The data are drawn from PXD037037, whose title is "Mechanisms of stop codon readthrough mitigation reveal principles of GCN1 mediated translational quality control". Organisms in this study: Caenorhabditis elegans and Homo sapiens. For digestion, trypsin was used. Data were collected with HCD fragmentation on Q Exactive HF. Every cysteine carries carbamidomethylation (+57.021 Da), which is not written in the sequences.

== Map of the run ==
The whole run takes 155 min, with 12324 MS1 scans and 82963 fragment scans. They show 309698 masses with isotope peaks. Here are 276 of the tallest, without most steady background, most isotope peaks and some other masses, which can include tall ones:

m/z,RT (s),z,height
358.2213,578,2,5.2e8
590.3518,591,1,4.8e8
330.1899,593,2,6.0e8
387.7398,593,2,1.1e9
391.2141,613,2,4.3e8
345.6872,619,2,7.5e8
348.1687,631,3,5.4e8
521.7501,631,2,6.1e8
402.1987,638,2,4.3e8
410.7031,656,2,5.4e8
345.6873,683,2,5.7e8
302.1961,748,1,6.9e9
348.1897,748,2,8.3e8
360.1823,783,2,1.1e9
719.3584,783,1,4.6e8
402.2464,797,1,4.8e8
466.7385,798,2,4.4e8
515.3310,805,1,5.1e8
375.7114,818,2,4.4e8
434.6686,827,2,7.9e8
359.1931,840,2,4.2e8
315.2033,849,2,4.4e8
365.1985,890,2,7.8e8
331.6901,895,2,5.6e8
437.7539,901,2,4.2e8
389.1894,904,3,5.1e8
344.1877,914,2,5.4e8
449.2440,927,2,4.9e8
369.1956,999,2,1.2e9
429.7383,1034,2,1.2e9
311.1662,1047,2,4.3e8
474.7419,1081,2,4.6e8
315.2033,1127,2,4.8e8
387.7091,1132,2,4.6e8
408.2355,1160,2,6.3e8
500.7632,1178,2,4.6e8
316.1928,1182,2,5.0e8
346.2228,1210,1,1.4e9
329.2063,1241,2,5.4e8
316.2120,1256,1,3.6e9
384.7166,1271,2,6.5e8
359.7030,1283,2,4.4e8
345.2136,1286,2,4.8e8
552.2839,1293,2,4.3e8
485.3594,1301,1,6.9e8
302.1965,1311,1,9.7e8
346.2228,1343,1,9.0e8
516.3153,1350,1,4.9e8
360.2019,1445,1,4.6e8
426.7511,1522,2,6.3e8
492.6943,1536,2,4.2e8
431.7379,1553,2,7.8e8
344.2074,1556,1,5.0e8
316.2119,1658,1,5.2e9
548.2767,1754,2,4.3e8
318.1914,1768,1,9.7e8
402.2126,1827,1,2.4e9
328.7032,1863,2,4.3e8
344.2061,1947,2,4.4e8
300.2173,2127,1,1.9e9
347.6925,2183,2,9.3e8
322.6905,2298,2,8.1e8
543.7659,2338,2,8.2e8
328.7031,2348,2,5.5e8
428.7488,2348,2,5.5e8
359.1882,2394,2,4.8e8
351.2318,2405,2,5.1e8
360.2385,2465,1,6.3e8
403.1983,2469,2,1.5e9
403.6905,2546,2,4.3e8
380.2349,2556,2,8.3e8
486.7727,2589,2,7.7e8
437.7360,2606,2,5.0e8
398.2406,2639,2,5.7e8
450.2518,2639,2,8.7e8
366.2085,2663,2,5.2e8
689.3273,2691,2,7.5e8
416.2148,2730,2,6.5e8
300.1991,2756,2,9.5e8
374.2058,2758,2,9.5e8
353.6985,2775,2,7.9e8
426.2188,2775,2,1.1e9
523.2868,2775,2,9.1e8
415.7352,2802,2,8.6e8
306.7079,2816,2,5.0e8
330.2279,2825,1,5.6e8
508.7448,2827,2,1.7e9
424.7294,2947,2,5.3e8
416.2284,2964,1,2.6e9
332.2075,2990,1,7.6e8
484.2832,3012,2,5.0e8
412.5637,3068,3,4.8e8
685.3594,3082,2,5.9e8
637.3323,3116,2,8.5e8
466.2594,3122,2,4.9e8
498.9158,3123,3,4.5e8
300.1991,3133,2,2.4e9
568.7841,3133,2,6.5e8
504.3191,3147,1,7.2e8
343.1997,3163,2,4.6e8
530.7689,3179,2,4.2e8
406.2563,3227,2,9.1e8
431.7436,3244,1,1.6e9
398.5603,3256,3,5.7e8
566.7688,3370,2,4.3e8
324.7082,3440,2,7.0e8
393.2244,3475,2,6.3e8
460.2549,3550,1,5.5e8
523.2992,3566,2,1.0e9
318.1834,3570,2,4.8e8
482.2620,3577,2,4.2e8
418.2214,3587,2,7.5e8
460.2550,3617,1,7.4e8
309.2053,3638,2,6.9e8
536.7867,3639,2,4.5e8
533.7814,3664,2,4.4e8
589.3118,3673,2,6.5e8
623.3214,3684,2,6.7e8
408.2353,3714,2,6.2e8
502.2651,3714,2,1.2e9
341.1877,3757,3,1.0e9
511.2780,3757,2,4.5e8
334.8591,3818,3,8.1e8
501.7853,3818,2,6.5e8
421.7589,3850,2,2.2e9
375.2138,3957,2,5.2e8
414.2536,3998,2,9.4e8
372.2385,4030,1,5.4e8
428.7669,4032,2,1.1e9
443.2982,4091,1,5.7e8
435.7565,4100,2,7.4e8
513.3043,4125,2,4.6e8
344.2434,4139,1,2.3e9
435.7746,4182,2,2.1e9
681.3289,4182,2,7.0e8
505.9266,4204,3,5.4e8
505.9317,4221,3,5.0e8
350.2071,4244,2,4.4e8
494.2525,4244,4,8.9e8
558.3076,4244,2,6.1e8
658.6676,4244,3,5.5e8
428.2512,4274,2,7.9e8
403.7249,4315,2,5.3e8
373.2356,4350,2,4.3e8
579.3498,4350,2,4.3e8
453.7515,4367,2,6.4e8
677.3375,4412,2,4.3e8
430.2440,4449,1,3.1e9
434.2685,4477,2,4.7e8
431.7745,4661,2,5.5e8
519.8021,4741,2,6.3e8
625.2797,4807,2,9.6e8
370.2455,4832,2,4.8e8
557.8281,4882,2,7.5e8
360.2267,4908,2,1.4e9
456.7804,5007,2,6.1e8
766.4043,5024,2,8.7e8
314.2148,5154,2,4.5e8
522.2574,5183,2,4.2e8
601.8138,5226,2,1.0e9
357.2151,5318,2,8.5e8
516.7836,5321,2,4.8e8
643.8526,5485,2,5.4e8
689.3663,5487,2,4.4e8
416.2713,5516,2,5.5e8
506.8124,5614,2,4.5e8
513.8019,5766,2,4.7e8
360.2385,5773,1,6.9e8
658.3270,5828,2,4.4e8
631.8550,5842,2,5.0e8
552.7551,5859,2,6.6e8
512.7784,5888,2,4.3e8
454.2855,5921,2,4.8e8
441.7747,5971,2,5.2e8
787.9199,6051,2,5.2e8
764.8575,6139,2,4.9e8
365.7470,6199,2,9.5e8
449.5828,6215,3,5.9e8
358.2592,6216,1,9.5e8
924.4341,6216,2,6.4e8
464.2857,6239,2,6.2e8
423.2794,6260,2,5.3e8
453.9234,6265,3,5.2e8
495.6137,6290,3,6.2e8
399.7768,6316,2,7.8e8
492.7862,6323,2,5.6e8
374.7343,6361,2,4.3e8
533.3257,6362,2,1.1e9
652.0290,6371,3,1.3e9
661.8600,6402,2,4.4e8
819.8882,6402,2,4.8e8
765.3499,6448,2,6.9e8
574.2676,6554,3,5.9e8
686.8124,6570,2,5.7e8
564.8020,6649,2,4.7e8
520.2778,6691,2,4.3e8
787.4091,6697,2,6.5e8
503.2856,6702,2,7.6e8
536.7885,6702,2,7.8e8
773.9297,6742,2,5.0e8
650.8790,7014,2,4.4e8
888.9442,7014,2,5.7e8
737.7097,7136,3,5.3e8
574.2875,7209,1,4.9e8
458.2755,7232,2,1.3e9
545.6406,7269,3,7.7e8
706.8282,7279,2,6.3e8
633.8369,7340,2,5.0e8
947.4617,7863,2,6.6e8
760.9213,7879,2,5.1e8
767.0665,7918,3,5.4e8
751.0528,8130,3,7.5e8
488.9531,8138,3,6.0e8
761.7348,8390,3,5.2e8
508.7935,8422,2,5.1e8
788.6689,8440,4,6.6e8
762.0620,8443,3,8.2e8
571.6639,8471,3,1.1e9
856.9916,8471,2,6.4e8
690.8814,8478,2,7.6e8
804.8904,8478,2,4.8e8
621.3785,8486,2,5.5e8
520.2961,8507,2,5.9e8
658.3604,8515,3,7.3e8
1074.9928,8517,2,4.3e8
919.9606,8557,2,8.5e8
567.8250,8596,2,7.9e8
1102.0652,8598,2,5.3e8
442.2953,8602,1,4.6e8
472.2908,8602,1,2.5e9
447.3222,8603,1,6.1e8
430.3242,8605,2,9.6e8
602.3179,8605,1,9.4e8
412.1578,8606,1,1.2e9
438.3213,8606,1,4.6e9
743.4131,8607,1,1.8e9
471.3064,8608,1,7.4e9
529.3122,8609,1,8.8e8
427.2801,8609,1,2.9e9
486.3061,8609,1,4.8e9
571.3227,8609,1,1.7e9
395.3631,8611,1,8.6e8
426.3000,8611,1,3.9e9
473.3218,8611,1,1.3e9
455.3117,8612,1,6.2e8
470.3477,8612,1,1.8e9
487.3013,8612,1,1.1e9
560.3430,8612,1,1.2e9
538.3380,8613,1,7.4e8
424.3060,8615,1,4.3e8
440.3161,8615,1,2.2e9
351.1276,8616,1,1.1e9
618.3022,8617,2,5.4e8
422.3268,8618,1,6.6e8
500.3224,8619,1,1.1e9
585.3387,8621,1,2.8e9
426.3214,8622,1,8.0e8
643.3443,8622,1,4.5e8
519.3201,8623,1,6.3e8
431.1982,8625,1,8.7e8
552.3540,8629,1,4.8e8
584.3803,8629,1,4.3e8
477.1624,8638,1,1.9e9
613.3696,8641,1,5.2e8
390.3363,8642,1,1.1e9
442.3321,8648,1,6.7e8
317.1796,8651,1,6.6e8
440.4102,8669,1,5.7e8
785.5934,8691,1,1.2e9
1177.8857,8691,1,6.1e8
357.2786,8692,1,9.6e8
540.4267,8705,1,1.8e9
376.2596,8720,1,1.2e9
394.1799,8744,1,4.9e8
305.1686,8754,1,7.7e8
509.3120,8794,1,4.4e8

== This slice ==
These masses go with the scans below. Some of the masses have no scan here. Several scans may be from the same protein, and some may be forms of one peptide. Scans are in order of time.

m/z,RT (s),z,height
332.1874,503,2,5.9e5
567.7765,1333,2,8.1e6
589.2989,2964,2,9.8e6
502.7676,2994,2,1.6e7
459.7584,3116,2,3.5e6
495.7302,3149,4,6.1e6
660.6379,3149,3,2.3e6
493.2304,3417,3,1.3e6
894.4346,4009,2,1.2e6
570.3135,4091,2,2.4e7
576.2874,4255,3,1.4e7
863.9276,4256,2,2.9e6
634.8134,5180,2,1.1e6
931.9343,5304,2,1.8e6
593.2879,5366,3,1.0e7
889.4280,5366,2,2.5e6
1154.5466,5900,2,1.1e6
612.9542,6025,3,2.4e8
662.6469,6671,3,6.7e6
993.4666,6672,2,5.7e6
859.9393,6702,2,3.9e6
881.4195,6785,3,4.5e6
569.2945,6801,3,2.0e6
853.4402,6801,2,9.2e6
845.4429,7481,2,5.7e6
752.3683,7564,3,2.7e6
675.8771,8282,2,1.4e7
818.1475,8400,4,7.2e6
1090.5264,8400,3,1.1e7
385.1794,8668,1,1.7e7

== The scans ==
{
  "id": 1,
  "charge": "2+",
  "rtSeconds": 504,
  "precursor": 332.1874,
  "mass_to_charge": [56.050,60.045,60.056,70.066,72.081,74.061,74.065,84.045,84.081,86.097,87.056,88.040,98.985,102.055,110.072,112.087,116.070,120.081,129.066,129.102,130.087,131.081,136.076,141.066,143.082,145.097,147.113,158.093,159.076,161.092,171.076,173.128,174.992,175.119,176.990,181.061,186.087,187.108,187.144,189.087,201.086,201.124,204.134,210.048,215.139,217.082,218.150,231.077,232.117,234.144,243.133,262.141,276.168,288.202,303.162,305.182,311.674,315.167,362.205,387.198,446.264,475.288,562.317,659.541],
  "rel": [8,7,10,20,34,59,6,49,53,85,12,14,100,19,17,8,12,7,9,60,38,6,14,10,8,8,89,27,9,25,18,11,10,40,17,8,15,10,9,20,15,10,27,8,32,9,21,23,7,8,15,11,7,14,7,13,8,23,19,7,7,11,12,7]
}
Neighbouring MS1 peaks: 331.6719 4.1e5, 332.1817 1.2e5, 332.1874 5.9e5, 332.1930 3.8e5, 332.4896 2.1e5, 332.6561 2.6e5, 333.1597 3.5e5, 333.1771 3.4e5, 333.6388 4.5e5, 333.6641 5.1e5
Proposed peptide: TSLGTGK
Confidence: 0.95
Ion assignments: {"147.113": "y1", "204.134": "y2", "305.182": "y3", "362.205": "y4", "475.288": "y5", "562.317": "y6", "189.087": "b2", "129.102": "y1-H2O", "130.087": "y1-NH3", "187.108": "y2-NH3", "171.076": "b2-H2O", "74.061": "a1", "161.092": "a2", "60.045": "S immonium", "84.081": "K-NH3 immonium", "86.097": "L/I immonium"}

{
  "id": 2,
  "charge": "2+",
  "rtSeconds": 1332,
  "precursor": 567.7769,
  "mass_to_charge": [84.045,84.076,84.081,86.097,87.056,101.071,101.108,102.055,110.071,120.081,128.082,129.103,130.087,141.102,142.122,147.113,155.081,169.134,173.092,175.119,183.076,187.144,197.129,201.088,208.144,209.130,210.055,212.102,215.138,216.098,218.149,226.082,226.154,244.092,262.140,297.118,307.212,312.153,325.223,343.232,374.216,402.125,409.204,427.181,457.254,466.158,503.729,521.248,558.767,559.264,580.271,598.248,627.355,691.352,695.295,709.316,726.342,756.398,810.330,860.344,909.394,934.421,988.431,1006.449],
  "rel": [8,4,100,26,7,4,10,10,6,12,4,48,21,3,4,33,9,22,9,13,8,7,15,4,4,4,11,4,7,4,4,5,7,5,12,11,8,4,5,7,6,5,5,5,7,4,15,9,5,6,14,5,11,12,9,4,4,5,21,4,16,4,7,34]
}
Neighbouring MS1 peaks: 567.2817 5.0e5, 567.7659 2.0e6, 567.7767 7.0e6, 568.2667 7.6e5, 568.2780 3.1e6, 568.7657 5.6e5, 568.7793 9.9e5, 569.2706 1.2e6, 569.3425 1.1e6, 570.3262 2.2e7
Proposed peptide: KPVDDGNFDK
Confidence: 0.99
Ion assignments: {"147.113": "y1", "262.140": "y2", "409.204": "y3", "580.271": "y5", "695.295": "y6", "810.330": "y7", "909.394": "y8", "1006.449": "y9", "503.729": "y9(2+)", "226.154": "b2", "325.223": "b3", "726.342": "b7", "988.431": "b9", "129.103": "y1-H2O", "130.087": "y1-NH3", "208.144": "b2-H2O", "209.130": "b2-NH3", "307.212": "b3-H2O", "709.316": "b7-NH3", "101.108": "a1", "558.767": "precursor-H2O(2+)", "559.264": "precursor-NH3(2+)", "312.153": "PVD internal", "402.125": "DDGN internal", "427.181": "PVDD internal", "598.248": "PVDDGN internal", "84.081": "K-NH3 immonium", "87.056": "N immonium", "120.081": "F immonium"}

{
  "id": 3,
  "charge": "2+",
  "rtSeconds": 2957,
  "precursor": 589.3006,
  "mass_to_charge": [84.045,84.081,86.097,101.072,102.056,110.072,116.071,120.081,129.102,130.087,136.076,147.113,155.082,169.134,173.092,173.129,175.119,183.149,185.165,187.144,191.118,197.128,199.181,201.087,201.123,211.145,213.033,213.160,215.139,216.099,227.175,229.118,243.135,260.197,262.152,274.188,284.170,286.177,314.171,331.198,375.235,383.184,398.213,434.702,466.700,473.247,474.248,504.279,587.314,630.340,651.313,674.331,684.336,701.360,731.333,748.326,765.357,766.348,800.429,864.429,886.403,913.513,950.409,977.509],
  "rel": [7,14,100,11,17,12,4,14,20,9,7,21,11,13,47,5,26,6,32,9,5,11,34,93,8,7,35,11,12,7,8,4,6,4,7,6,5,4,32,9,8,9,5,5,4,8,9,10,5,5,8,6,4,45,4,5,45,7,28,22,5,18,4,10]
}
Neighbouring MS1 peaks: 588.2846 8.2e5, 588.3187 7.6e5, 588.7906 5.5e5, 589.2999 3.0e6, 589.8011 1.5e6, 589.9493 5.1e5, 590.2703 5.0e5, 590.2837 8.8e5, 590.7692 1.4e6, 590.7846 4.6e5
Proposed peptide: AELVNM(+15.99)ETVR
Confidence: 0.99
Ion assignments: {"175.119": "y1", "274.188": "y2", "375.235": "y3", "504.279": "y4", "651.313": "y5", "765.357": "y6", "383.184": "y6(2+)", "864.429": "y7", "977.509": "y8", "201.087": "b2", "314.171": "b3", "587.314": "y5-CH4SO", "701.360": "y6-CH4SO", "748.326": "y6-NH3", "800.429": "y7-CH4SO", "913.513": "y8-CH4SO", "886.403": "b8-H2O", "173.092": "a2", "286.177": "a3", "173.129": "TV-CO internal", "185.165": "LV-CO internal", "201.123": "TV internal", "213.160": "LV internal", "215.139": "EL-CO internal", "243.135": "EL internal", "84.045": "E-H2O immonium", "86.097": "L/I immonium", "102.056": "E immonium"}

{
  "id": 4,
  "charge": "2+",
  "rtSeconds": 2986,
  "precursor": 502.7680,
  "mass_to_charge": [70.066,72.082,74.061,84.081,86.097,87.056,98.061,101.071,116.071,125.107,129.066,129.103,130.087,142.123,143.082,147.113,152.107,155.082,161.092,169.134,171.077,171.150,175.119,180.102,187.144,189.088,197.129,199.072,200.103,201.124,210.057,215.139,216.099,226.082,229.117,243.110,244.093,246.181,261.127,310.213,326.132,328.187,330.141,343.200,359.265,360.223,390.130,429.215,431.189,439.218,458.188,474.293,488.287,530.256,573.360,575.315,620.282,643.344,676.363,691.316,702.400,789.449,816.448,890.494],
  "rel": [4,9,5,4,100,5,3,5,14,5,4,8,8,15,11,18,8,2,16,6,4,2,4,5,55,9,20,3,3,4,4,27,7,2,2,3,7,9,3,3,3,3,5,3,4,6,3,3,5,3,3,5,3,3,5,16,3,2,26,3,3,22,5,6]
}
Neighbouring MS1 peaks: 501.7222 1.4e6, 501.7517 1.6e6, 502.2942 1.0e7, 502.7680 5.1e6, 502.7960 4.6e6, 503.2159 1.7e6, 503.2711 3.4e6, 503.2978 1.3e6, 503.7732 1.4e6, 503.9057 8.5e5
Proposed peptide: STNEVDLVK
Confidence: 0.99
Ion assignments: {"147.113": "y1", "246.181": "y2", "359.265": "y3", "474.293": "y4", "573.360": "y5", "702.400": "y6", "816.448": "y7", "189.088": "b2", "129.103": "y1-H2O", "130.087": "y1-NH3", "171.077": "b2-H2O", "161.092": "a2", "328.187": "VDL internal", "458.188": "NEVD internal", "72.082": "V immonium", "74.061": "T immonium", "84.081": "K-NH3 immonium", "86.097": "L/I immonium", "87.056": "N immonium"}

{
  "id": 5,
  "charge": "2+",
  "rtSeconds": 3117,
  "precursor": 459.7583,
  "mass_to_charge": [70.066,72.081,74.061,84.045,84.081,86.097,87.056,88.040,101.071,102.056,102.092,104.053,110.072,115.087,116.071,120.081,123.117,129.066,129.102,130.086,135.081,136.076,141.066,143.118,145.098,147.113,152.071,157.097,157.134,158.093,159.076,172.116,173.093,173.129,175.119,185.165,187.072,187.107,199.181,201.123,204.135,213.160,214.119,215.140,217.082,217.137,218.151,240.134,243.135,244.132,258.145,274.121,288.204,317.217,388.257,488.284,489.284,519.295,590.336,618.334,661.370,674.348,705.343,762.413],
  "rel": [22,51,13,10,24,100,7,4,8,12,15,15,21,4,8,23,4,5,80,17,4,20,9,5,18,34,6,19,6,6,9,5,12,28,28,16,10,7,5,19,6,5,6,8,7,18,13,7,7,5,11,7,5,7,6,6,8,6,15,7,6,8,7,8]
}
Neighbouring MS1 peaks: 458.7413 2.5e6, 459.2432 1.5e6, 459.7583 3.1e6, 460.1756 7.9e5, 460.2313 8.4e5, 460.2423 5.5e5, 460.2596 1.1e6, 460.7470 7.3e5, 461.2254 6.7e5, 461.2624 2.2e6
Proposed peptide: GVTAAMAVAK
Confidence: 0.99
Ion assignments: {"147.113": "y1", "218.151": "y2", "317.217": "y3", "388.257": "y4", "519.295": "y5", "590.336": "y6", "661.370": "y7", "762.413": "y8", "157.097": "b2", "258.145": "b3", "130.086": "y1-NH3", "201.123": "y2-NH3", "240.134": "b3-H2O", "129.102": "a2", "274.121": "AAM internal", "72.081": "V immonium", "74.061": "T immonium", "84.081": "K-NH3 immonium", "104.053": "M immonium"}

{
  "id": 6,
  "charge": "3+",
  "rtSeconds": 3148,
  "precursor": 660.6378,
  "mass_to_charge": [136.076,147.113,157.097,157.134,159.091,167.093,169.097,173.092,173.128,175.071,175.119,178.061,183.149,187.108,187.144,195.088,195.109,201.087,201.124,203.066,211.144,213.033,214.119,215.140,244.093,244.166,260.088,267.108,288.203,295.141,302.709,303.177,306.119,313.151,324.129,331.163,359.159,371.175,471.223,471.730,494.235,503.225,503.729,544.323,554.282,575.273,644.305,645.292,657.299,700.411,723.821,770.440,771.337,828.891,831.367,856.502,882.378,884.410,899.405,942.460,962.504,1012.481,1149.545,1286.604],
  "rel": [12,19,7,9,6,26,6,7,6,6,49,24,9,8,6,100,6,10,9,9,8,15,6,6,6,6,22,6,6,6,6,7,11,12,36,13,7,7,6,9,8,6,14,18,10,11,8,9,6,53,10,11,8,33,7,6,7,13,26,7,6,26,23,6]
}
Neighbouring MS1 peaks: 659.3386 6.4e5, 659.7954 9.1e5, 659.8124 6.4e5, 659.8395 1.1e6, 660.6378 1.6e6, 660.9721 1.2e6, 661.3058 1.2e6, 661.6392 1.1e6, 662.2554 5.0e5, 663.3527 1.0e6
Proposed peptide: GHEPLCHHIQNYGFDR
Confidence: 0.99
Ion assignments: {"175.119": "y1", "494.235": "y4", "657.299": "y5", "771.337": "y6", "899.405": "y7", "1012.481": "y8", "1149.545": "y9", "575.273": "y9(2+)", "1286.604": "y10", "723.821": "y11(2+)", "828.891": "y13(2+)", "195.088": "b2", "324.129": "b3", "831.367": "b7", "882.378": "y7-NH3", "884.410": "y14-H2O(2+)", "306.119": "b3-H2O", "167.093": "a2", "183.149": "PL-CO internal", "211.144": "PL internal", "267.108": "HE internal", "371.175": "PLC internal", "645.292": "PLCHH internal", "136.076": "Y immonium"}

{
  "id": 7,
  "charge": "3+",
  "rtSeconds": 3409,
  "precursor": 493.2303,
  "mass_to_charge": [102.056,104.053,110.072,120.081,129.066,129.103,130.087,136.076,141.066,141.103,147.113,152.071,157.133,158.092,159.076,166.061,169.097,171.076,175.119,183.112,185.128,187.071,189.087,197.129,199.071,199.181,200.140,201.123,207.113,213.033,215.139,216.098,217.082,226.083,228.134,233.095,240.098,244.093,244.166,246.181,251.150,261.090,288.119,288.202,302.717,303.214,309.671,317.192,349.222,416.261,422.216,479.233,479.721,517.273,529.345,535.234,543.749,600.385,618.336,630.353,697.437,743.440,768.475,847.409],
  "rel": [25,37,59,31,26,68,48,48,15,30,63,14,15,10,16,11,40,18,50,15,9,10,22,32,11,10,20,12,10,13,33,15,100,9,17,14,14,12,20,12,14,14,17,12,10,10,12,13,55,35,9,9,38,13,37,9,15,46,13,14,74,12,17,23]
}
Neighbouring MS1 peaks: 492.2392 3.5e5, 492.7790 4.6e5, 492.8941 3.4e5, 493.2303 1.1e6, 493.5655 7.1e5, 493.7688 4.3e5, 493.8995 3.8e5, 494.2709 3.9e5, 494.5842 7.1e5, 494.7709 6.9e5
Proposed peptide: ELMEQGGDWERK
Confidence: 0.90
Ion assignments: {"147.113": "y1", "303.214": "y2", "618.336": "y4", "309.671": "y4(2+)", "847.409": "y7", "129.103": "y1-H2O", "130.087": "y1-NH3", "479.233": "y8-H2O(2+)", "479.721": "y8-NH3(2+)", "543.749": "y9-H2O(2+)", "102.056": "a1", "215.139": "a2", "104.053": "M immonium"}

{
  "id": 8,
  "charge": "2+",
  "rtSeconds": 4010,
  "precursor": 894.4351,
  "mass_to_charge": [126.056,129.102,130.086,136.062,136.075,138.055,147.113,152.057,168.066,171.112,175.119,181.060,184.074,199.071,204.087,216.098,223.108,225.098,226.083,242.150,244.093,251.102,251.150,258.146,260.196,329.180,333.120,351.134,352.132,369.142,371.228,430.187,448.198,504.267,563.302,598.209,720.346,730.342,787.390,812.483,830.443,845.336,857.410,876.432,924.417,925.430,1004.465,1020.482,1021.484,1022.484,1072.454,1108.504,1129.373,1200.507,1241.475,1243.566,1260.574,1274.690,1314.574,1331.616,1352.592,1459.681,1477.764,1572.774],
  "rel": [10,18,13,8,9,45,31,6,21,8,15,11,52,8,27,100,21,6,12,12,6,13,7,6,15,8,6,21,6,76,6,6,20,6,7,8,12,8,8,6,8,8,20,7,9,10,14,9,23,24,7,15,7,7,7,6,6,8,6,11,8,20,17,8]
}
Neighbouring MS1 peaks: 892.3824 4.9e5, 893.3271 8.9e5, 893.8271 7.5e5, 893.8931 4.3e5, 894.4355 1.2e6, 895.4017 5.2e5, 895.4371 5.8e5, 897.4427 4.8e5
Proposed peptide: SQIGAAQQFHTDDEIK
Confidence: 0.99
Ion assignments: {"147.113": "y1", "260.196": "y2", "504.267": "y4", "720.346": "y6", "857.410": "y7", "1004.465": "y8", "1260.574": "y10", "1331.616": "y11", "1459.681": "y13", "730.342": "y13(2+)", "1572.774": "y14", "216.098": "b2", "329.180": "b3", "129.102": "y1-H2O", "130.086": "y1-NH3", "371.228": "y3-H2O", "1243.566": "y10-NH3", "1314.574": "y11-NH3", "199.071": "b2-NH3", "242.150": "IGA internal"}

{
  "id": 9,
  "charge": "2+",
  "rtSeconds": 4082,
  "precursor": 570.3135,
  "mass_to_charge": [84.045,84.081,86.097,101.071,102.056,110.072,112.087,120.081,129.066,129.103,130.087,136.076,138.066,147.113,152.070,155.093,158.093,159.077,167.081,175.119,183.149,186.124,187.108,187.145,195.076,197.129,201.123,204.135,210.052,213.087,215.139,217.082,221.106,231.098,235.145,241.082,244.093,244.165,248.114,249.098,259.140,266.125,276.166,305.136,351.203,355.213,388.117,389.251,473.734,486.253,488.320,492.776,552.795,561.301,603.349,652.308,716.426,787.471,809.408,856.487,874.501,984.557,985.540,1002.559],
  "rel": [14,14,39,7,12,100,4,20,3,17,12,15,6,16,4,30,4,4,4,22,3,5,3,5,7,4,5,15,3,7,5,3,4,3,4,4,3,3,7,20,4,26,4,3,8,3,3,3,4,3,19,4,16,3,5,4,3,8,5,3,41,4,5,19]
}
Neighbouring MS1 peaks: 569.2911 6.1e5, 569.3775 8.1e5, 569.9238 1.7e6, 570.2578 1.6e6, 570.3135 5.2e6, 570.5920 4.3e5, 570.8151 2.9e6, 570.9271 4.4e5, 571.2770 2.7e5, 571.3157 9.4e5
Proposed peptide: HQSALDVLTR
Confidence: 0.99
Ion assignments: {"175.119": "y1", "276.166": "y2", "389.251": "y3", "488.320": "y4", "603.349": "y5", "716.426": "y6", "787.471": "y7", "874.501": "y8", "1002.559": "y9", "266.125": "b2", "652.308": "b6", "158.093": "y1-NH3", "259.140": "y2-NH3", "856.487": "y8-H2O", "984.557": "y9-H2O", "985.540": "y9-NH3", "492.776": "y9-H2O(2+)", "248.114": "b2-H2O", "249.098": "b2-NH3", "561.301": "precursor-H2O(2+)", "159.077": "SA internal", "187.145": "LT-CO internal", "197.129": "LT-H2O internal", "215.139": "LT internal", "84.045": "Q-NH3 immonium", "86.097": "L/I immonium", "101.071": "Q immonium", "110.072": "H immonium", "112.087": "R-NH3 immonium"}

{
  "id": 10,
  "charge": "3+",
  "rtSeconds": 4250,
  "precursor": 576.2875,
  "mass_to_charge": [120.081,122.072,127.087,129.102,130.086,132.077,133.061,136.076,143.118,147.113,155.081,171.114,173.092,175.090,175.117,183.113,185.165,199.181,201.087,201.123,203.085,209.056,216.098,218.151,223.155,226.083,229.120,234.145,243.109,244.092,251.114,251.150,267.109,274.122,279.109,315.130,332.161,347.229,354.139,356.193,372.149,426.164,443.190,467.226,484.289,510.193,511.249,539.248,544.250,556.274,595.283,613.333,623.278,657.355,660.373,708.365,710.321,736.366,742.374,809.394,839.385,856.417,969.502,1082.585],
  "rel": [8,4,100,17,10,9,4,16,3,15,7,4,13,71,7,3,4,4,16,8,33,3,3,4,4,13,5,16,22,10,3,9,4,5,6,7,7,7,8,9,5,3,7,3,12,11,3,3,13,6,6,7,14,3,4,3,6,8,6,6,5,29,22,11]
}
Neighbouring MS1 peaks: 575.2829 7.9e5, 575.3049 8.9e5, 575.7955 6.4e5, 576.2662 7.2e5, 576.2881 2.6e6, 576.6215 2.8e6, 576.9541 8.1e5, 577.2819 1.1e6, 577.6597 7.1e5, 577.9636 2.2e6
Proposed peptide: AMAENQLINEEHISK
Confidence: 0.99
Ion assignments: {"147.113": "y1", "234.145": "y2", "347.229": "y3", "484.289": "y4", "613.333": "y5", "742.374": "y6", "856.417": "y7", "969.502": "y8", "1082.585": "y9", "203.085": "b2", "274.122": "b3", "129.102": "y1-H2O", "130.086": "y1-NH3", "839.385": "y7-NH3", "175.090": "a2", "315.130": "AEN internal", "354.139": "ENQ-H2O internal", "356.193": "NQL internal", "372.149": "ENQ internal", "443.190": "AENQ internal", "467.226": "EHIS internal", "510.193": "NEEH internal"}

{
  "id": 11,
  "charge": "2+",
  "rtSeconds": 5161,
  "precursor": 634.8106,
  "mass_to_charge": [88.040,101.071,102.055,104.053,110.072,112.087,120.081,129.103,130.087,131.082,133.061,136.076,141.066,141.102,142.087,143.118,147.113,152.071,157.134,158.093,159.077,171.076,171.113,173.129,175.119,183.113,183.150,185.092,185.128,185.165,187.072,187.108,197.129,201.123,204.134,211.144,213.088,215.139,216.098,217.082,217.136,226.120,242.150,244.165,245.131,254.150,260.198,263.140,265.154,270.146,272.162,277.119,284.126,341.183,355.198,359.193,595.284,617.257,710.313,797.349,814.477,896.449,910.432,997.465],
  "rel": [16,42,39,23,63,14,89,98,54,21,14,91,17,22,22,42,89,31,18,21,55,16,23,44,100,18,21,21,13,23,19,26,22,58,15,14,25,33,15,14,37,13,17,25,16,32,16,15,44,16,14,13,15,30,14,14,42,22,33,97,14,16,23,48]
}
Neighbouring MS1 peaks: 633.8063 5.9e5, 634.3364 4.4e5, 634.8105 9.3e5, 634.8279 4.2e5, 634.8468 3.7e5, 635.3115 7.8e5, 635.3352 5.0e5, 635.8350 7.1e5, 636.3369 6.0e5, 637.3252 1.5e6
Proposed peptide: ASLSLSDGSFER
Confidence: 0.99
Ion assignments: {"175.119": "y1", "595.284": "y5", "710.313": "y6", "797.349": "y7", "910.432": "y8", "997.465": "y9", "159.077": "b2", "272.162": "b3", "359.193": "b4", "158.093": "y1-NH3", "141.066": "b2-H2O", "254.150": "b3-H2O", "341.183": "b4-H2O", "131.082": "a2", "244.165": "a3", "88.040": "D immonium", "102.055": "E immonium", "112.087": "R-NH3 immonium", "120.081": "F immonium"}

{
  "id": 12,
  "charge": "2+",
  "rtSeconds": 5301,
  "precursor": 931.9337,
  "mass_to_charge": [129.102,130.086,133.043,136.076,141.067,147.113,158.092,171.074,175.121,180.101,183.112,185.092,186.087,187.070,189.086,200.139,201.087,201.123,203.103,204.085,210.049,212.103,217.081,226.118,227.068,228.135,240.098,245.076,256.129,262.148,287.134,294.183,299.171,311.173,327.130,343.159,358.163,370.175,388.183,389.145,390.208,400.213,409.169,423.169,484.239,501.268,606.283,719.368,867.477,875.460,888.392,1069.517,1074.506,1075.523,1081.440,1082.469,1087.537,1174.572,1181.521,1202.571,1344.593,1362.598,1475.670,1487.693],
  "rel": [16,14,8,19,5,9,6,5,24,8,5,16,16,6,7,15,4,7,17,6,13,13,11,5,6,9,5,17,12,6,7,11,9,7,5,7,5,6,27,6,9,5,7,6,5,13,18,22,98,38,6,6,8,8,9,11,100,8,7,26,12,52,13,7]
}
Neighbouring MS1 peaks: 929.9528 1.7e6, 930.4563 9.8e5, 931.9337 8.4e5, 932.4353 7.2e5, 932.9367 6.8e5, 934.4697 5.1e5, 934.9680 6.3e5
Proposed peptide: TTANICDPDGVLSEQSR
Confidence: 0.99
Ion assignments: {"175.121": "y1", "262.148": "y2", "390.208": "y3", "606.283": "y5", "719.368": "y6", "875.460": "y8", "1087.537": "y10", "1202.571": "y11", "1362.598": "y12", "1475.670": "y13", "203.103": "b2", "388.183": "b4", "501.268": "b5", "1344.593": "b13", "158.092": "y1-NH3", "1069.517": "y10-H2O", "185.092": "b2-H2O", "256.129": "b3-H2O", "370.175": "b4-H2O", "484.239": "b5-NH3", "183.112": "LS-H2O internal", "186.087": "AN internal", "189.086": "SE-CO internal", "200.139": "NI-CO internal", "201.123": "LS internal", "217.081": "SE internal", "228.135": "NI internal", "287.134": "TAN internal", "299.171": "ANI internal", "133.043": "C(cam) immonium"}

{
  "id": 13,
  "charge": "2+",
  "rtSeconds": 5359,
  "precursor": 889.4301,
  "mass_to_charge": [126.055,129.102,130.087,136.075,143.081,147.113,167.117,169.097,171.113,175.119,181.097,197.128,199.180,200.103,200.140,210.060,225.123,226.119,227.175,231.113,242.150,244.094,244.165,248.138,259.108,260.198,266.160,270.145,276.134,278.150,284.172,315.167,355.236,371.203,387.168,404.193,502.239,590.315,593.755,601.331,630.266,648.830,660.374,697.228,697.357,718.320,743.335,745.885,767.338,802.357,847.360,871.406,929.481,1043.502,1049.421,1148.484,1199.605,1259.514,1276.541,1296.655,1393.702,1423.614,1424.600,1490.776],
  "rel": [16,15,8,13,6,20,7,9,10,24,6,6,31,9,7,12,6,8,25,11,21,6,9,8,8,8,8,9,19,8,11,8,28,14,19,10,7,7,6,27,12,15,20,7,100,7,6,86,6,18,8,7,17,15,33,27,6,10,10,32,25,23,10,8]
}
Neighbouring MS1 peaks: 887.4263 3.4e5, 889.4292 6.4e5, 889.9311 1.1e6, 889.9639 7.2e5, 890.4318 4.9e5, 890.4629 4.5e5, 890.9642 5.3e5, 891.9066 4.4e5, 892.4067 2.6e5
Proposed peptide: ILQFQVSDESEMSHK
Confidence: 0.99
Ion assignments: {"147.113": "y1", "284.172": "y2", "371.203": "y3", "502.239": "y4", "718.320": "y6", "847.360": "y7", "1049.421": "y9", "1148.484": "y10", "1276.541": "y11", "1423.614": "y12", "227.175": "b2", "355.236": "b3", "129.102": "y1-H2O", "130.087": "y1-NH3", "266.160": "y2-H2O", "1259.514": "y11-NH3", "630.266": "y11-NH3(2+)", "767.338": "y13-H2O(2+)", "1043.502": "b9-NH3", "199.180": "a2", "315.167": "QVS internal", "404.193": "QFQ internal"}

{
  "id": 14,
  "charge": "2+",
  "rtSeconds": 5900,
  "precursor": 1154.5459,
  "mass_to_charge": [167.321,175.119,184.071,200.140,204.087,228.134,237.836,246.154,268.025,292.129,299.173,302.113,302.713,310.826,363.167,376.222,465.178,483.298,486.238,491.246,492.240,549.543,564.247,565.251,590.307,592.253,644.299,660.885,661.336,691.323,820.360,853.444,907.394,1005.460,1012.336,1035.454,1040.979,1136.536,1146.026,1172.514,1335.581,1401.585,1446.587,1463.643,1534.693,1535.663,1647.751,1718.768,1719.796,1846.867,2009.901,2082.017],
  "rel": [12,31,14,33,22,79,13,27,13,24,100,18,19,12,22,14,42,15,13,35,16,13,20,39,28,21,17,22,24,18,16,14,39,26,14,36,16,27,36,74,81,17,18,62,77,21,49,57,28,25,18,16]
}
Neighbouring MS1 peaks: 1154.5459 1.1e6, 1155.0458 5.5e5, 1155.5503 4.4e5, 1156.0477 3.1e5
Proposed peptide: NLAYQALAQYHQSEVCGEAR
Confidence: 0.99
Ion assignments: {"175.119": "y1", "246.154": "y2", "592.253": "y5", "691.323": "y6", "820.360": "y7", "907.394": "y8", "1035.454": "y9", "1172.514": "y10", "1335.581": "y11", "1463.643": "y12", "1534.693": "y13", "1647.751": "y14", "1718.768": "y15", "1846.867": "y16", "2009.901": "y17", "1005.460": "y17(2+)", "1040.979": "y18(2+)", "228.134": "b2", "299.173": "b3", "661.336": "b6", "1446.587": "y12-NH3", "644.299": "b6-NH3", "200.140": "a2", "1146.026": "precursor-NH3(2+)", "292.129": "YQ internal", "363.167": "AYQ internal"}

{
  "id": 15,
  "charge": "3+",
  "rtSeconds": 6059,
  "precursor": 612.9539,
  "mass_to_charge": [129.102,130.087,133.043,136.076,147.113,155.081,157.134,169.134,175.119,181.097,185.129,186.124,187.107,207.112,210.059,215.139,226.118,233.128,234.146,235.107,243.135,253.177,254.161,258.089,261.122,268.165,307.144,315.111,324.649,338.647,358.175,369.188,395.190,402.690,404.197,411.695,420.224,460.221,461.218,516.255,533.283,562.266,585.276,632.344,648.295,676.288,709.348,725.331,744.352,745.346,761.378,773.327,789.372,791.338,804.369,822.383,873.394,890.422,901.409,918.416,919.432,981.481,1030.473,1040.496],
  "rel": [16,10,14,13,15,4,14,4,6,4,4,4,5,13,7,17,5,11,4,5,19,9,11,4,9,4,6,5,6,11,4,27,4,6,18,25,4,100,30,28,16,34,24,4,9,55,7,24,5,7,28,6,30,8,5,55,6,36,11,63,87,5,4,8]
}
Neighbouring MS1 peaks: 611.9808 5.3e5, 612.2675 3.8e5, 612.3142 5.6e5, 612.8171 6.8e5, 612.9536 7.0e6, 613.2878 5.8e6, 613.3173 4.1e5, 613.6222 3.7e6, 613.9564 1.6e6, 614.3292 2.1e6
Proposed peptide: unidentified

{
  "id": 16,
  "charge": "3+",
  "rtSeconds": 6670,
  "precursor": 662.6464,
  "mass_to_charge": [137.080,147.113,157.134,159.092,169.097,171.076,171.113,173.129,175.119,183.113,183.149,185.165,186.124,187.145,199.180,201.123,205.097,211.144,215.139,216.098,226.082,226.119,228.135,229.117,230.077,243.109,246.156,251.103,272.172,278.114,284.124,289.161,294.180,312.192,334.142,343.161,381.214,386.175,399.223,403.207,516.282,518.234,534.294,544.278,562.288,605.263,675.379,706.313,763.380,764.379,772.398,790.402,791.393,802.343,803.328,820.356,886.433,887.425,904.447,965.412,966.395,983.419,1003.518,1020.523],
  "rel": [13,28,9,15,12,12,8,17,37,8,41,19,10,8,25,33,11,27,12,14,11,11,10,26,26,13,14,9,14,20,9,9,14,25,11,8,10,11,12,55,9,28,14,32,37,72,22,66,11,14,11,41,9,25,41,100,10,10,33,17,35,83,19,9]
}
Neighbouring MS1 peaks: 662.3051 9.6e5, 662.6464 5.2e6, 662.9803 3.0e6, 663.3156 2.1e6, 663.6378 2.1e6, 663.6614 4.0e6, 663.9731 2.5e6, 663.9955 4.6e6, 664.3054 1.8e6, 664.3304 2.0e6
Proposed peptide: PLTSYIDNVYNTSDNNR
Confidence: 0.99
Ion assignments: {"175.119": "y1", "289.161": "y2", "403.207": "y3", "518.234": "y4", "605.263": "y5", "706.313": "y6", "820.356": "y7", "983.419": "y8", "211.144": "b2", "312.192": "b3", "399.223": "b4", "562.288": "b5", "675.379": "b6", "790.402": "b7", "904.447": "b8", "1003.518": "b9", "386.175": "y3-NH3", "251.103": "y4-NH3(2+)", "802.343": "y7-H2O", "803.328": "y7-NH3", "965.412": "y8-H2O", "966.395": "y8-NH3", "294.180": "b3-H2O", "381.214": "b4-H2O", "544.278": "b5-H2O", "772.398": "b7-H2O", "886.433": "b8-H2O", "887.425": "b8-NH3", "183.149": "a2", "534.294": "a5", "187.145": "LT-CO internal", "201.123": "ID-CO internal", "215.139": "LT internal", "216.098": "NT internal", "229.117": "ID internal", "230.077": "DN internal", "278.114": "YN internal", "343.161": "IDN internal"}

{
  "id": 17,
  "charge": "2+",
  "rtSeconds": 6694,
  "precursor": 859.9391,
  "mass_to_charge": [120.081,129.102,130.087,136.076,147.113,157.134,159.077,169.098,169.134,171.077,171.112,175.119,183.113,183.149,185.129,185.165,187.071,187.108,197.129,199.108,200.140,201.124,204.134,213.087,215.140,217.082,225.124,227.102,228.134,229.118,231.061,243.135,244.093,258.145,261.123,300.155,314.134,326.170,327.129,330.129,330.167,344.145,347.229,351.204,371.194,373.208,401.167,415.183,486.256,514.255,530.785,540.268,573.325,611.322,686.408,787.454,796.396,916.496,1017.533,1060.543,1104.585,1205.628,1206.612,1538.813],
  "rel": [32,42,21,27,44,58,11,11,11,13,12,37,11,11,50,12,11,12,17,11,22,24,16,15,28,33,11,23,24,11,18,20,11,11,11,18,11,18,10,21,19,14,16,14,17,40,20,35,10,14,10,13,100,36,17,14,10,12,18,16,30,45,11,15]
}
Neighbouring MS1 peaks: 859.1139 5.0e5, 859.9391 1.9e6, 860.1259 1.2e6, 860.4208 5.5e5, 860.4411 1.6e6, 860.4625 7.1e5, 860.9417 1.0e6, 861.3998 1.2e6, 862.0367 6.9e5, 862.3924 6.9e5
Proposed peptide: ALDDVTSTETLPESLK
Confidence: 0.99
Ion assignments: {"147.113": "y1", "347.229": "y3", "573.325": "y5", "686.408": "y6", "787.454": "y7", "916.496": "y8", "1104.585": "y10", "1205.628": "y11", "185.129": "b2", "300.155": "b3", "415.183": "b4", "514.255": "b5", "129.102": "y1-H2O", "130.087": "y1-NH3", "157.134": "a2", "486.256": "a5", "314.134": "PES internal", "330.129": "DDV internal", "330.167": "ESL internal", "344.145": "LDD internal"}

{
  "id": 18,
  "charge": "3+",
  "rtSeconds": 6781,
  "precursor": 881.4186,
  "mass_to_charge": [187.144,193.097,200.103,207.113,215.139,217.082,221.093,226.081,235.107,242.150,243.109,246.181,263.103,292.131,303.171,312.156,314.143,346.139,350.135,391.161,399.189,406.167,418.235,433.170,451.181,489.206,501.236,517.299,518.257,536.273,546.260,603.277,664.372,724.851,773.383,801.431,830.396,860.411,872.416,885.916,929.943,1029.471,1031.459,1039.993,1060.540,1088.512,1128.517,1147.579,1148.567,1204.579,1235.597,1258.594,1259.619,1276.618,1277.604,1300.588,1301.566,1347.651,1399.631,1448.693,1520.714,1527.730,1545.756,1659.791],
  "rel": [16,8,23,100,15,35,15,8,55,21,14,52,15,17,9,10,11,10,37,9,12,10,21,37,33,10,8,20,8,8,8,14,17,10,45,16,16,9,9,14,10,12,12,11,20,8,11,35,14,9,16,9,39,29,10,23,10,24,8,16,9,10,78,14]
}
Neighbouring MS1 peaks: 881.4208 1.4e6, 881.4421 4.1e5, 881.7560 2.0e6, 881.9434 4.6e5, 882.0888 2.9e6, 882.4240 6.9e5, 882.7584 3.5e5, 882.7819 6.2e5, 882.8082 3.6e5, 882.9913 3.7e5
Proposed peptide: SFDTLGYAQNPTAESGTTHFVGDVK
Confidence: 0.99
Ion assignments: {"246.181": "y2", "418.235": "y4", "517.299": "y5", "664.372": "y6", "801.431": "y7", "1060.540": "y10", "1147.579": "y11", "1276.618": "y12", "1347.651": "y13", "1448.693": "y14", "724.851": "y14(2+)", "1545.756": "y15", "773.383": "y15(2+)", "1659.791": "y16", "830.396": "y16(2+)", "929.943": "y18(2+)", "1039.993": "y20(2+)", "1204.579": "y23(2+)", "235.107": "b2", "350.135": "b3", "451.181": "b4", "1258.594": "y12-H2O", "1527.730": "y15-H2O", "885.916": "y17-NH3(2+)", "1031.459": "y20-NH3(2+)", "433.170": "b4-H2O", "546.260": "b5-H2O", "603.277": "b6-H2O", "1277.604": "b12-H2O", "207.113": "a2", "187.144": "TL-CO internal", "193.097": "GY-CO internal", "200.103": "AQ internal", "215.139": "TL internal", "217.082": "DT internal", "221.093": "GY internal", "243.109": "QN internal", "263.103": "FD internal", "292.131": "GYA internal", "314.143": "AQN internal", "399.189": "PTAE internal"}

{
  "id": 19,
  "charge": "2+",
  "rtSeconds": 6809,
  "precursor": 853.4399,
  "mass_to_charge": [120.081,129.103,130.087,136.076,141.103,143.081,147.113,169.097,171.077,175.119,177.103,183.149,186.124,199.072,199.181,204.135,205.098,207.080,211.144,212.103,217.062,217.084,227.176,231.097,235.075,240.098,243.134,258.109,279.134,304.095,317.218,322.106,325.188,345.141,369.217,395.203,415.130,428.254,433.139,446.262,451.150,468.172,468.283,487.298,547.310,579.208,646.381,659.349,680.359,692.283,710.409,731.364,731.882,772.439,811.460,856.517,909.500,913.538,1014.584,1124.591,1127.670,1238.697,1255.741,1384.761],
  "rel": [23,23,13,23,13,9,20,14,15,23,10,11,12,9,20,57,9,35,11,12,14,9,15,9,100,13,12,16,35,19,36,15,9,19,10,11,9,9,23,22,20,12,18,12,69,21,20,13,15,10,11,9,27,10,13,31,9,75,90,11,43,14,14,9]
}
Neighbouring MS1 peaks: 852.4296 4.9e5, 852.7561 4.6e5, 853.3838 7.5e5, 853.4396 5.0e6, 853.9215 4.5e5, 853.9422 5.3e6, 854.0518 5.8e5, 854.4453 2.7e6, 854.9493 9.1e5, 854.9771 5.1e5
Proposed peptide: M(+15.99)SSEQLTGPLVTEIGK
Confidence: 0.99
Ion assignments: {"147.113": "y1", "204.135": "y2", "317.218": "y3", "446.262": "y4", "547.310": "y5", "646.381": "y6", "856.517": "y8", "913.538": "y9", "1014.584": "y10", "1127.670": "y11", "1384.761": "y13", "235.075": "b2", "322.106": "b3", "451.150": "b4", "579.208": "b5", "129.103": "y1-H2O", "130.087": "y1-NH3", "186.124": "y2-H2O", "428.254": "y4-H2O", "1238.697": "y12-NH3", "171.077": "b2-CH4SO", "217.062": "b2-H2O", "258.109": "b3-CH4SO", "304.095": "b3-H2O", "433.139": "b4-H2O", "207.080": "a2", "183.149": "PL-CO internal", "199.072": "SE-H2O internal", "211.144": "PL internal", "217.084": "SE internal", "231.097": "TE internal", "243.134": "EI internal", "345.141": "SEQ internal"}

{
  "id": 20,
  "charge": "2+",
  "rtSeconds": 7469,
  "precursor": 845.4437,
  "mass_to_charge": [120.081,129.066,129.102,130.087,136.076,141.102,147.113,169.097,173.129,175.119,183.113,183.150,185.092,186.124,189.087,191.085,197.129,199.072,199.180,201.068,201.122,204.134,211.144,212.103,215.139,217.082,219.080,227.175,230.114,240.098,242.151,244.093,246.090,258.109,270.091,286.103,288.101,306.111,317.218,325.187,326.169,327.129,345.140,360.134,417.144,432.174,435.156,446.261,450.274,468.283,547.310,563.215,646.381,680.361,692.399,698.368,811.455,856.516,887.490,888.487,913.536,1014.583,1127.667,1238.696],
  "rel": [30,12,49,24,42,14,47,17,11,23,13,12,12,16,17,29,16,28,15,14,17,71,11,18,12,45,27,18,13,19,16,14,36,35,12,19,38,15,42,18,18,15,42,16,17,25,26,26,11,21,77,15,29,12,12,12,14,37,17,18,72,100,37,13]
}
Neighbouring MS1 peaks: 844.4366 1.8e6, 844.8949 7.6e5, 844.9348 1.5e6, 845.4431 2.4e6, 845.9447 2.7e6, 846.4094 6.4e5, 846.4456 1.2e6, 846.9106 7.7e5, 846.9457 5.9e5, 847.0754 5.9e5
Against scan 19, the neutral mass is about 15.99 Da lighter. Recurring here: that scan's y3, y4, y5, y6, y8, y9, y10 and y11. Shifted by that mass: scan 19's b2 to 219.080, b3 to 306.111, b4 to 435.156, b5 to 563.215.
Proposed peptide: MSSEQLTGPLVTEIGK
Confidence: 0.99
Ion assignments: {"147.113": "y1", "204.134": "y2", "317.218": "y3", "446.261": "y4", "547.310": "y5", "646.381": "y6", "856.516": "y8", "913.536": "y9", "1014.583": "y10", "1127.667": "y11", "219.080": "b2", "306.111": "b3", "435.156": "b4", "563.215": "b5", "129.102": "y1-H2O", "130.087": "y1-NH3", "186.124": "y2-H2O", "1238.696": "y12-NH3", "201.068": "b2-H2O", "288.101": "b3-H2O", "417.144": "b4-H2O", "191.085": "a2", "173.129": "VT-CO internal", "183.113": "VT-H2O internal", "183.150": "PL-CO internal", "189.087": "SE-CO internal", "197.129": "LT-H2O internal", "199.072": "SE-H2O internal", "201.122": "VT internal", "211.144": "PL internal", "215.139": "LT internal", "217.082": "SE internal", "230.114": "EQ-CO internal", "240.098": "EQ-H2O internal", "242.151": "QL internal", "258.109": "EQ internal", "327.129": "SEQ-H2O internal", "345.140": "SEQ internal", "432.174": "SSEQ internal"}

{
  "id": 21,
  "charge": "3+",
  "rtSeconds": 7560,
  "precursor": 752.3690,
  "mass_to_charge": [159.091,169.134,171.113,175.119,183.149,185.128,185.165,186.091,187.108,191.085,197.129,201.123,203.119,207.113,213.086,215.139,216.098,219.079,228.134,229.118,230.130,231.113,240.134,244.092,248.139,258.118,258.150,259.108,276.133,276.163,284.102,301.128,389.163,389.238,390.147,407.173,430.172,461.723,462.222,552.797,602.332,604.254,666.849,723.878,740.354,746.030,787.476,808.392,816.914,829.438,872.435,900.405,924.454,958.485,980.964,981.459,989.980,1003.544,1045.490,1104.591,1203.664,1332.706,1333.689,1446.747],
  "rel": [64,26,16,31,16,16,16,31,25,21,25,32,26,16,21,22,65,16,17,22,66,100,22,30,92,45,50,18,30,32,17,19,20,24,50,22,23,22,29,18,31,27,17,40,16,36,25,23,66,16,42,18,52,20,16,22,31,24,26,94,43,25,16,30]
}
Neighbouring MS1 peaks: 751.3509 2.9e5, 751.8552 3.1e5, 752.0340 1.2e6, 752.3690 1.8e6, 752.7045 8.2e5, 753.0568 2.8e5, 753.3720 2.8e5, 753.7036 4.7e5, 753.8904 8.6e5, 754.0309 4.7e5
Proposed peptide: QFMSQWNEVTTDRELLEK with an M+1 precursor
Confidence: 0.99
Ion assignments: {"389.238": "y3", "787.476": "y6", "1003.544": "y8", "1104.591": "y9", "552.797": "y9(2+)", "1203.664": "y10", "602.332": "y10(2+)", "1332.706": "y11", "666.849": "y11(2+)", "1446.747": "y12", "723.878": "y12(2+)", "816.914": "y13(2+)", "924.454": "y15(2+)", "276.133": "b2", "407.173": "b3", "989.980": "b16(2+)", "808.392": "y13-NH3(2+)", "872.435": "y14-NH3(2+)", "259.108": "b2-NH3", "389.163": "b3-H2O", "390.147": "b3-NH3", "604.254": "b5-H2O", "980.964": "b16-H2O(2+)", "981.459": "b16-NH3(2+)", "1045.490": "b17-H2O(2+)", "248.139": "a2", "746.030": "precursor-H2O(3+)", "191.085": "MS-CO internal", "201.123": "VT internal", "216.098": "SQ internal", "219.079": "MS internal", "229.118": "EV internal", "244.092": "NE internal", "301.128": "WN internal", "430.172": "WNE internal", "159.091": "W immonium"}

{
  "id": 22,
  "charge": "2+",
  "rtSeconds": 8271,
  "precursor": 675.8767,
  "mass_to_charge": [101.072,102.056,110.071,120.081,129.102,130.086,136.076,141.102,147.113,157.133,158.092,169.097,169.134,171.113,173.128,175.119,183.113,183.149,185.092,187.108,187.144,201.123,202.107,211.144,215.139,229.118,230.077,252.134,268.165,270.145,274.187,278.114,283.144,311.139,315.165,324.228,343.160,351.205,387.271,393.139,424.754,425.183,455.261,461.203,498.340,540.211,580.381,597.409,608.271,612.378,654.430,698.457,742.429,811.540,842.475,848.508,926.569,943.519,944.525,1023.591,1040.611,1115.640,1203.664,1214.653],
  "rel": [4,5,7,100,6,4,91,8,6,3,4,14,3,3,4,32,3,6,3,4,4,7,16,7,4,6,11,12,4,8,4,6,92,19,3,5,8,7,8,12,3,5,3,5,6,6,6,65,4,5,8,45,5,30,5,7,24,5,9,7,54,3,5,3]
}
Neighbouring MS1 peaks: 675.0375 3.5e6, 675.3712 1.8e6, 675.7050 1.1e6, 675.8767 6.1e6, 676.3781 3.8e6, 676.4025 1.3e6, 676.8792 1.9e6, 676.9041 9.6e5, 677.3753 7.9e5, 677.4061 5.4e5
Proposed peptide: FYNDLTPILVR
Confidence: 0.99
Ion assignments: {"175.119": "y1", "274.187": "y2", "387.271": "y3", "597.409": "y5", "698.457": "y6", "811.540": "y7", "926.569": "y8", "1040.611": "y9", "1203.664": "y10", "311.139": "b2", "425.183": "b3", "540.211": "b4", "158.092": "y1-NH3", "580.381": "y5-NH3", "1023.591": "y9-NH3", "283.144": "a2", "183.149": "PI-CO internal", "187.144": "LT-CO internal", "201.123": "DL-CO internal", "211.144": "PI internal", "215.139": "LT internal", "229.118": "DL internal", "230.077": "ND internal", "278.114": "YN internal", "324.228": "PIL internal", "343.160": "NDL internal", "393.139": "YND internal", "120.081": "F immonium", "136.076": "Y immonium"}

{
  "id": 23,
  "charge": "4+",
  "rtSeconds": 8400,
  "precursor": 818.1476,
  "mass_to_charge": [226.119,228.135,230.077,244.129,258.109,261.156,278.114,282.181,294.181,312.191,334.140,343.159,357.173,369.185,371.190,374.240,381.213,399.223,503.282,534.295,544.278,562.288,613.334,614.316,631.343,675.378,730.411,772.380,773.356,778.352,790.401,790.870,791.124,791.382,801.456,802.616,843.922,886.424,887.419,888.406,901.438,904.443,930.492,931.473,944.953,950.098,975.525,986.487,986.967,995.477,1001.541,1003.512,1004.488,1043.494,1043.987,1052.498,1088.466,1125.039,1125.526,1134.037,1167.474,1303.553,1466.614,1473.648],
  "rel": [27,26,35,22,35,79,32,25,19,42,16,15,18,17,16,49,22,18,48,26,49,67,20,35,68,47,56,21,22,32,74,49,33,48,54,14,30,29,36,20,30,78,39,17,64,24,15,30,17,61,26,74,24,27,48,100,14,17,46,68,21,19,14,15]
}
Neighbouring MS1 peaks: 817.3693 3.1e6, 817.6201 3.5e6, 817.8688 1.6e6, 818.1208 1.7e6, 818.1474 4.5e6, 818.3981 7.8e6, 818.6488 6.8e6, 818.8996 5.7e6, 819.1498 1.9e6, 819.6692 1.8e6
Compared with scan 16, this peptide measures about 1283.64 Da heavier. The peaks in common include that scan's b3, b4, b5, b6, b7, b8 and b9.
Proposed peptide: PLTSYIDNVYNTSDNNRSDVAEAVQELNK
Confidence: 0.99
Ion assignments: {"261.156": "y2", "374.240": "y3", "503.282": "y4", "631.343": "y5", "730.411": "y6", "801.456": "y7", "930.492": "y8", "1001.541": "y9", "843.922": "y15(2+)", "901.438": "y16(2+)", "944.953": "y17(2+)", "995.477": "y18(2+)", "1052.498": "y19(2+)", "1134.037": "y20(2+)", "312.191": "b3", "399.223": "b4", "562.288": "b5", "675.378": "b6", "790.401": "b7", "904.443": "b8", "1003.512": "b9", "244.129": "y2-NH3", "613.334": "y5-H2O", "614.316": "y5-NH3", "986.967": "y18-NH3(2+)", "1043.494": "y19-H2O(2+)", "1043.987": "y19-NH3(2+)", "1125.039": "y20-H2O(2+)", "1125.526": "y20-NH3(2+)", "294.181": "b3-H2O", "381.213": "b4-H2O", "544.278": "b5-H2O", "772.380": "b7-H2O", "886.424": "b8-H2O", "887.419": "b8-NH3", "986.487": "b9-NH3", "534.295": "a5", "228.135": "VQ internal", "230.077": "DN internal", "258.109": "QE internal", "278.114": "YN internal", "343.159": "IDN internal"}

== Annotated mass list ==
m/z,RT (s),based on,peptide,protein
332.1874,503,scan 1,TSLGTGK,F53E2.2
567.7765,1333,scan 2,KPVDDGNFDK,rpn-7
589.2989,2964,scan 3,AELVNM(+15.99)ETVR,alx-1
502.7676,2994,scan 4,STNEVDLVK,alx-1
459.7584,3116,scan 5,GVTAAMAVAK,TPM domain-containing protein (A5Z2T9)
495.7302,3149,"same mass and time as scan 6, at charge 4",GHEPLCHHIQNYGFDR,adh-1
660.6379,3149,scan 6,GHEPLCHHIQNYGFDR,adh-1
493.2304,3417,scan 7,ELMEQGGDWERK,rpn-7
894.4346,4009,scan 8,SQIGAAQQFHTDDEIK,alx-1
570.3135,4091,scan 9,HQSALDVLTR,alx-1
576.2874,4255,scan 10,AMAENQLINEEHISK,alx-1
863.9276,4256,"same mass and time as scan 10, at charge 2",AMAENQLINEEHISK,alx-1
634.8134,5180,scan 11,ASLSLSDGSFER,alx-1
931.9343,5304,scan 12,TTANICDPDGVLSEQSR,TPM domain-containing protein (A5Z2T9)
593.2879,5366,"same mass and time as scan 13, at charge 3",ILQFQVSDESEMSHK,F53E2.2
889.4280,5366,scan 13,ILQFQVSDESEMSHK,F53E2.2
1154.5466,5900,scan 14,NLAYQALAQYHQSEVCGEAR,alx-1
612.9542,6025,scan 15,unknown,-
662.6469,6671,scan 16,PLTSYIDNVYNTSDNNR,alx-1
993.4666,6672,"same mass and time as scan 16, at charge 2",PLTSYIDNVYNTSDNNR,alx-1
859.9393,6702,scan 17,ALDDVTSTETLPESLK,alx-1
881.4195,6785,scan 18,SFDTLGYAQNPTAESGTTHFVGDVK,prp-17
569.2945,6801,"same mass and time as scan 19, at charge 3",M(+15.99)SSEQLTGPLVTEIGK,alx-1
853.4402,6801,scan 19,M(+15.99)SSEQLTGPLVTEIGK,alx-1
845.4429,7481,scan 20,MSSEQLTGPLVTEIGK,alx-1
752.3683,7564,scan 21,QFMSQWNEVTTDRELLEK with an M+1 precursor,alx-1
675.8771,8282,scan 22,FYNDLTPILVR,alx-1
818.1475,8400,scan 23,PLTSYIDNVYNTSDNNRSDVAEAVQELNK,alx-1
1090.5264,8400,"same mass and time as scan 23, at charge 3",PLTSYIDNVYNTSDNNRSDVAEAVQELNK,alx-1
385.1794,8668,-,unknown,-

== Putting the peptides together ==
- Scans 1 and 13: 2 peptides of Actin-depolymerizing factor 1, isoforms a/b (F53E2.2, Q07750). These scans cover residues 131-152 of its 212 residues.
- Scans 2 and 7: 2 peptides of 26S proteasome non-ATPase regulatory subunit 6 (rpn-7, Q20585). These scans cover residues 11-20 and 180-191 of its 410 residues.
- Scans 3, 4, 8, 9, 10, 11, 14, 16, 17, 19, 20, 21, 22 and 23: 13 peptides of Apoptosis-linked gene 2-interacting protein X 1 (alx-1, P34552). These scans cover residues 13-50, 63-72, 111-122, 134-149, 254-273, 381-390, 410-425, 486-501, 560-577, 593-607 and 682-692 of its 882 residues.
- Scans 5 and 12: 2 peptides of TPM domain-containing protein (CELE_F15B9.10, A5Z2T9). These scans cover residues 40-56 and 83-92 of its 373 residues.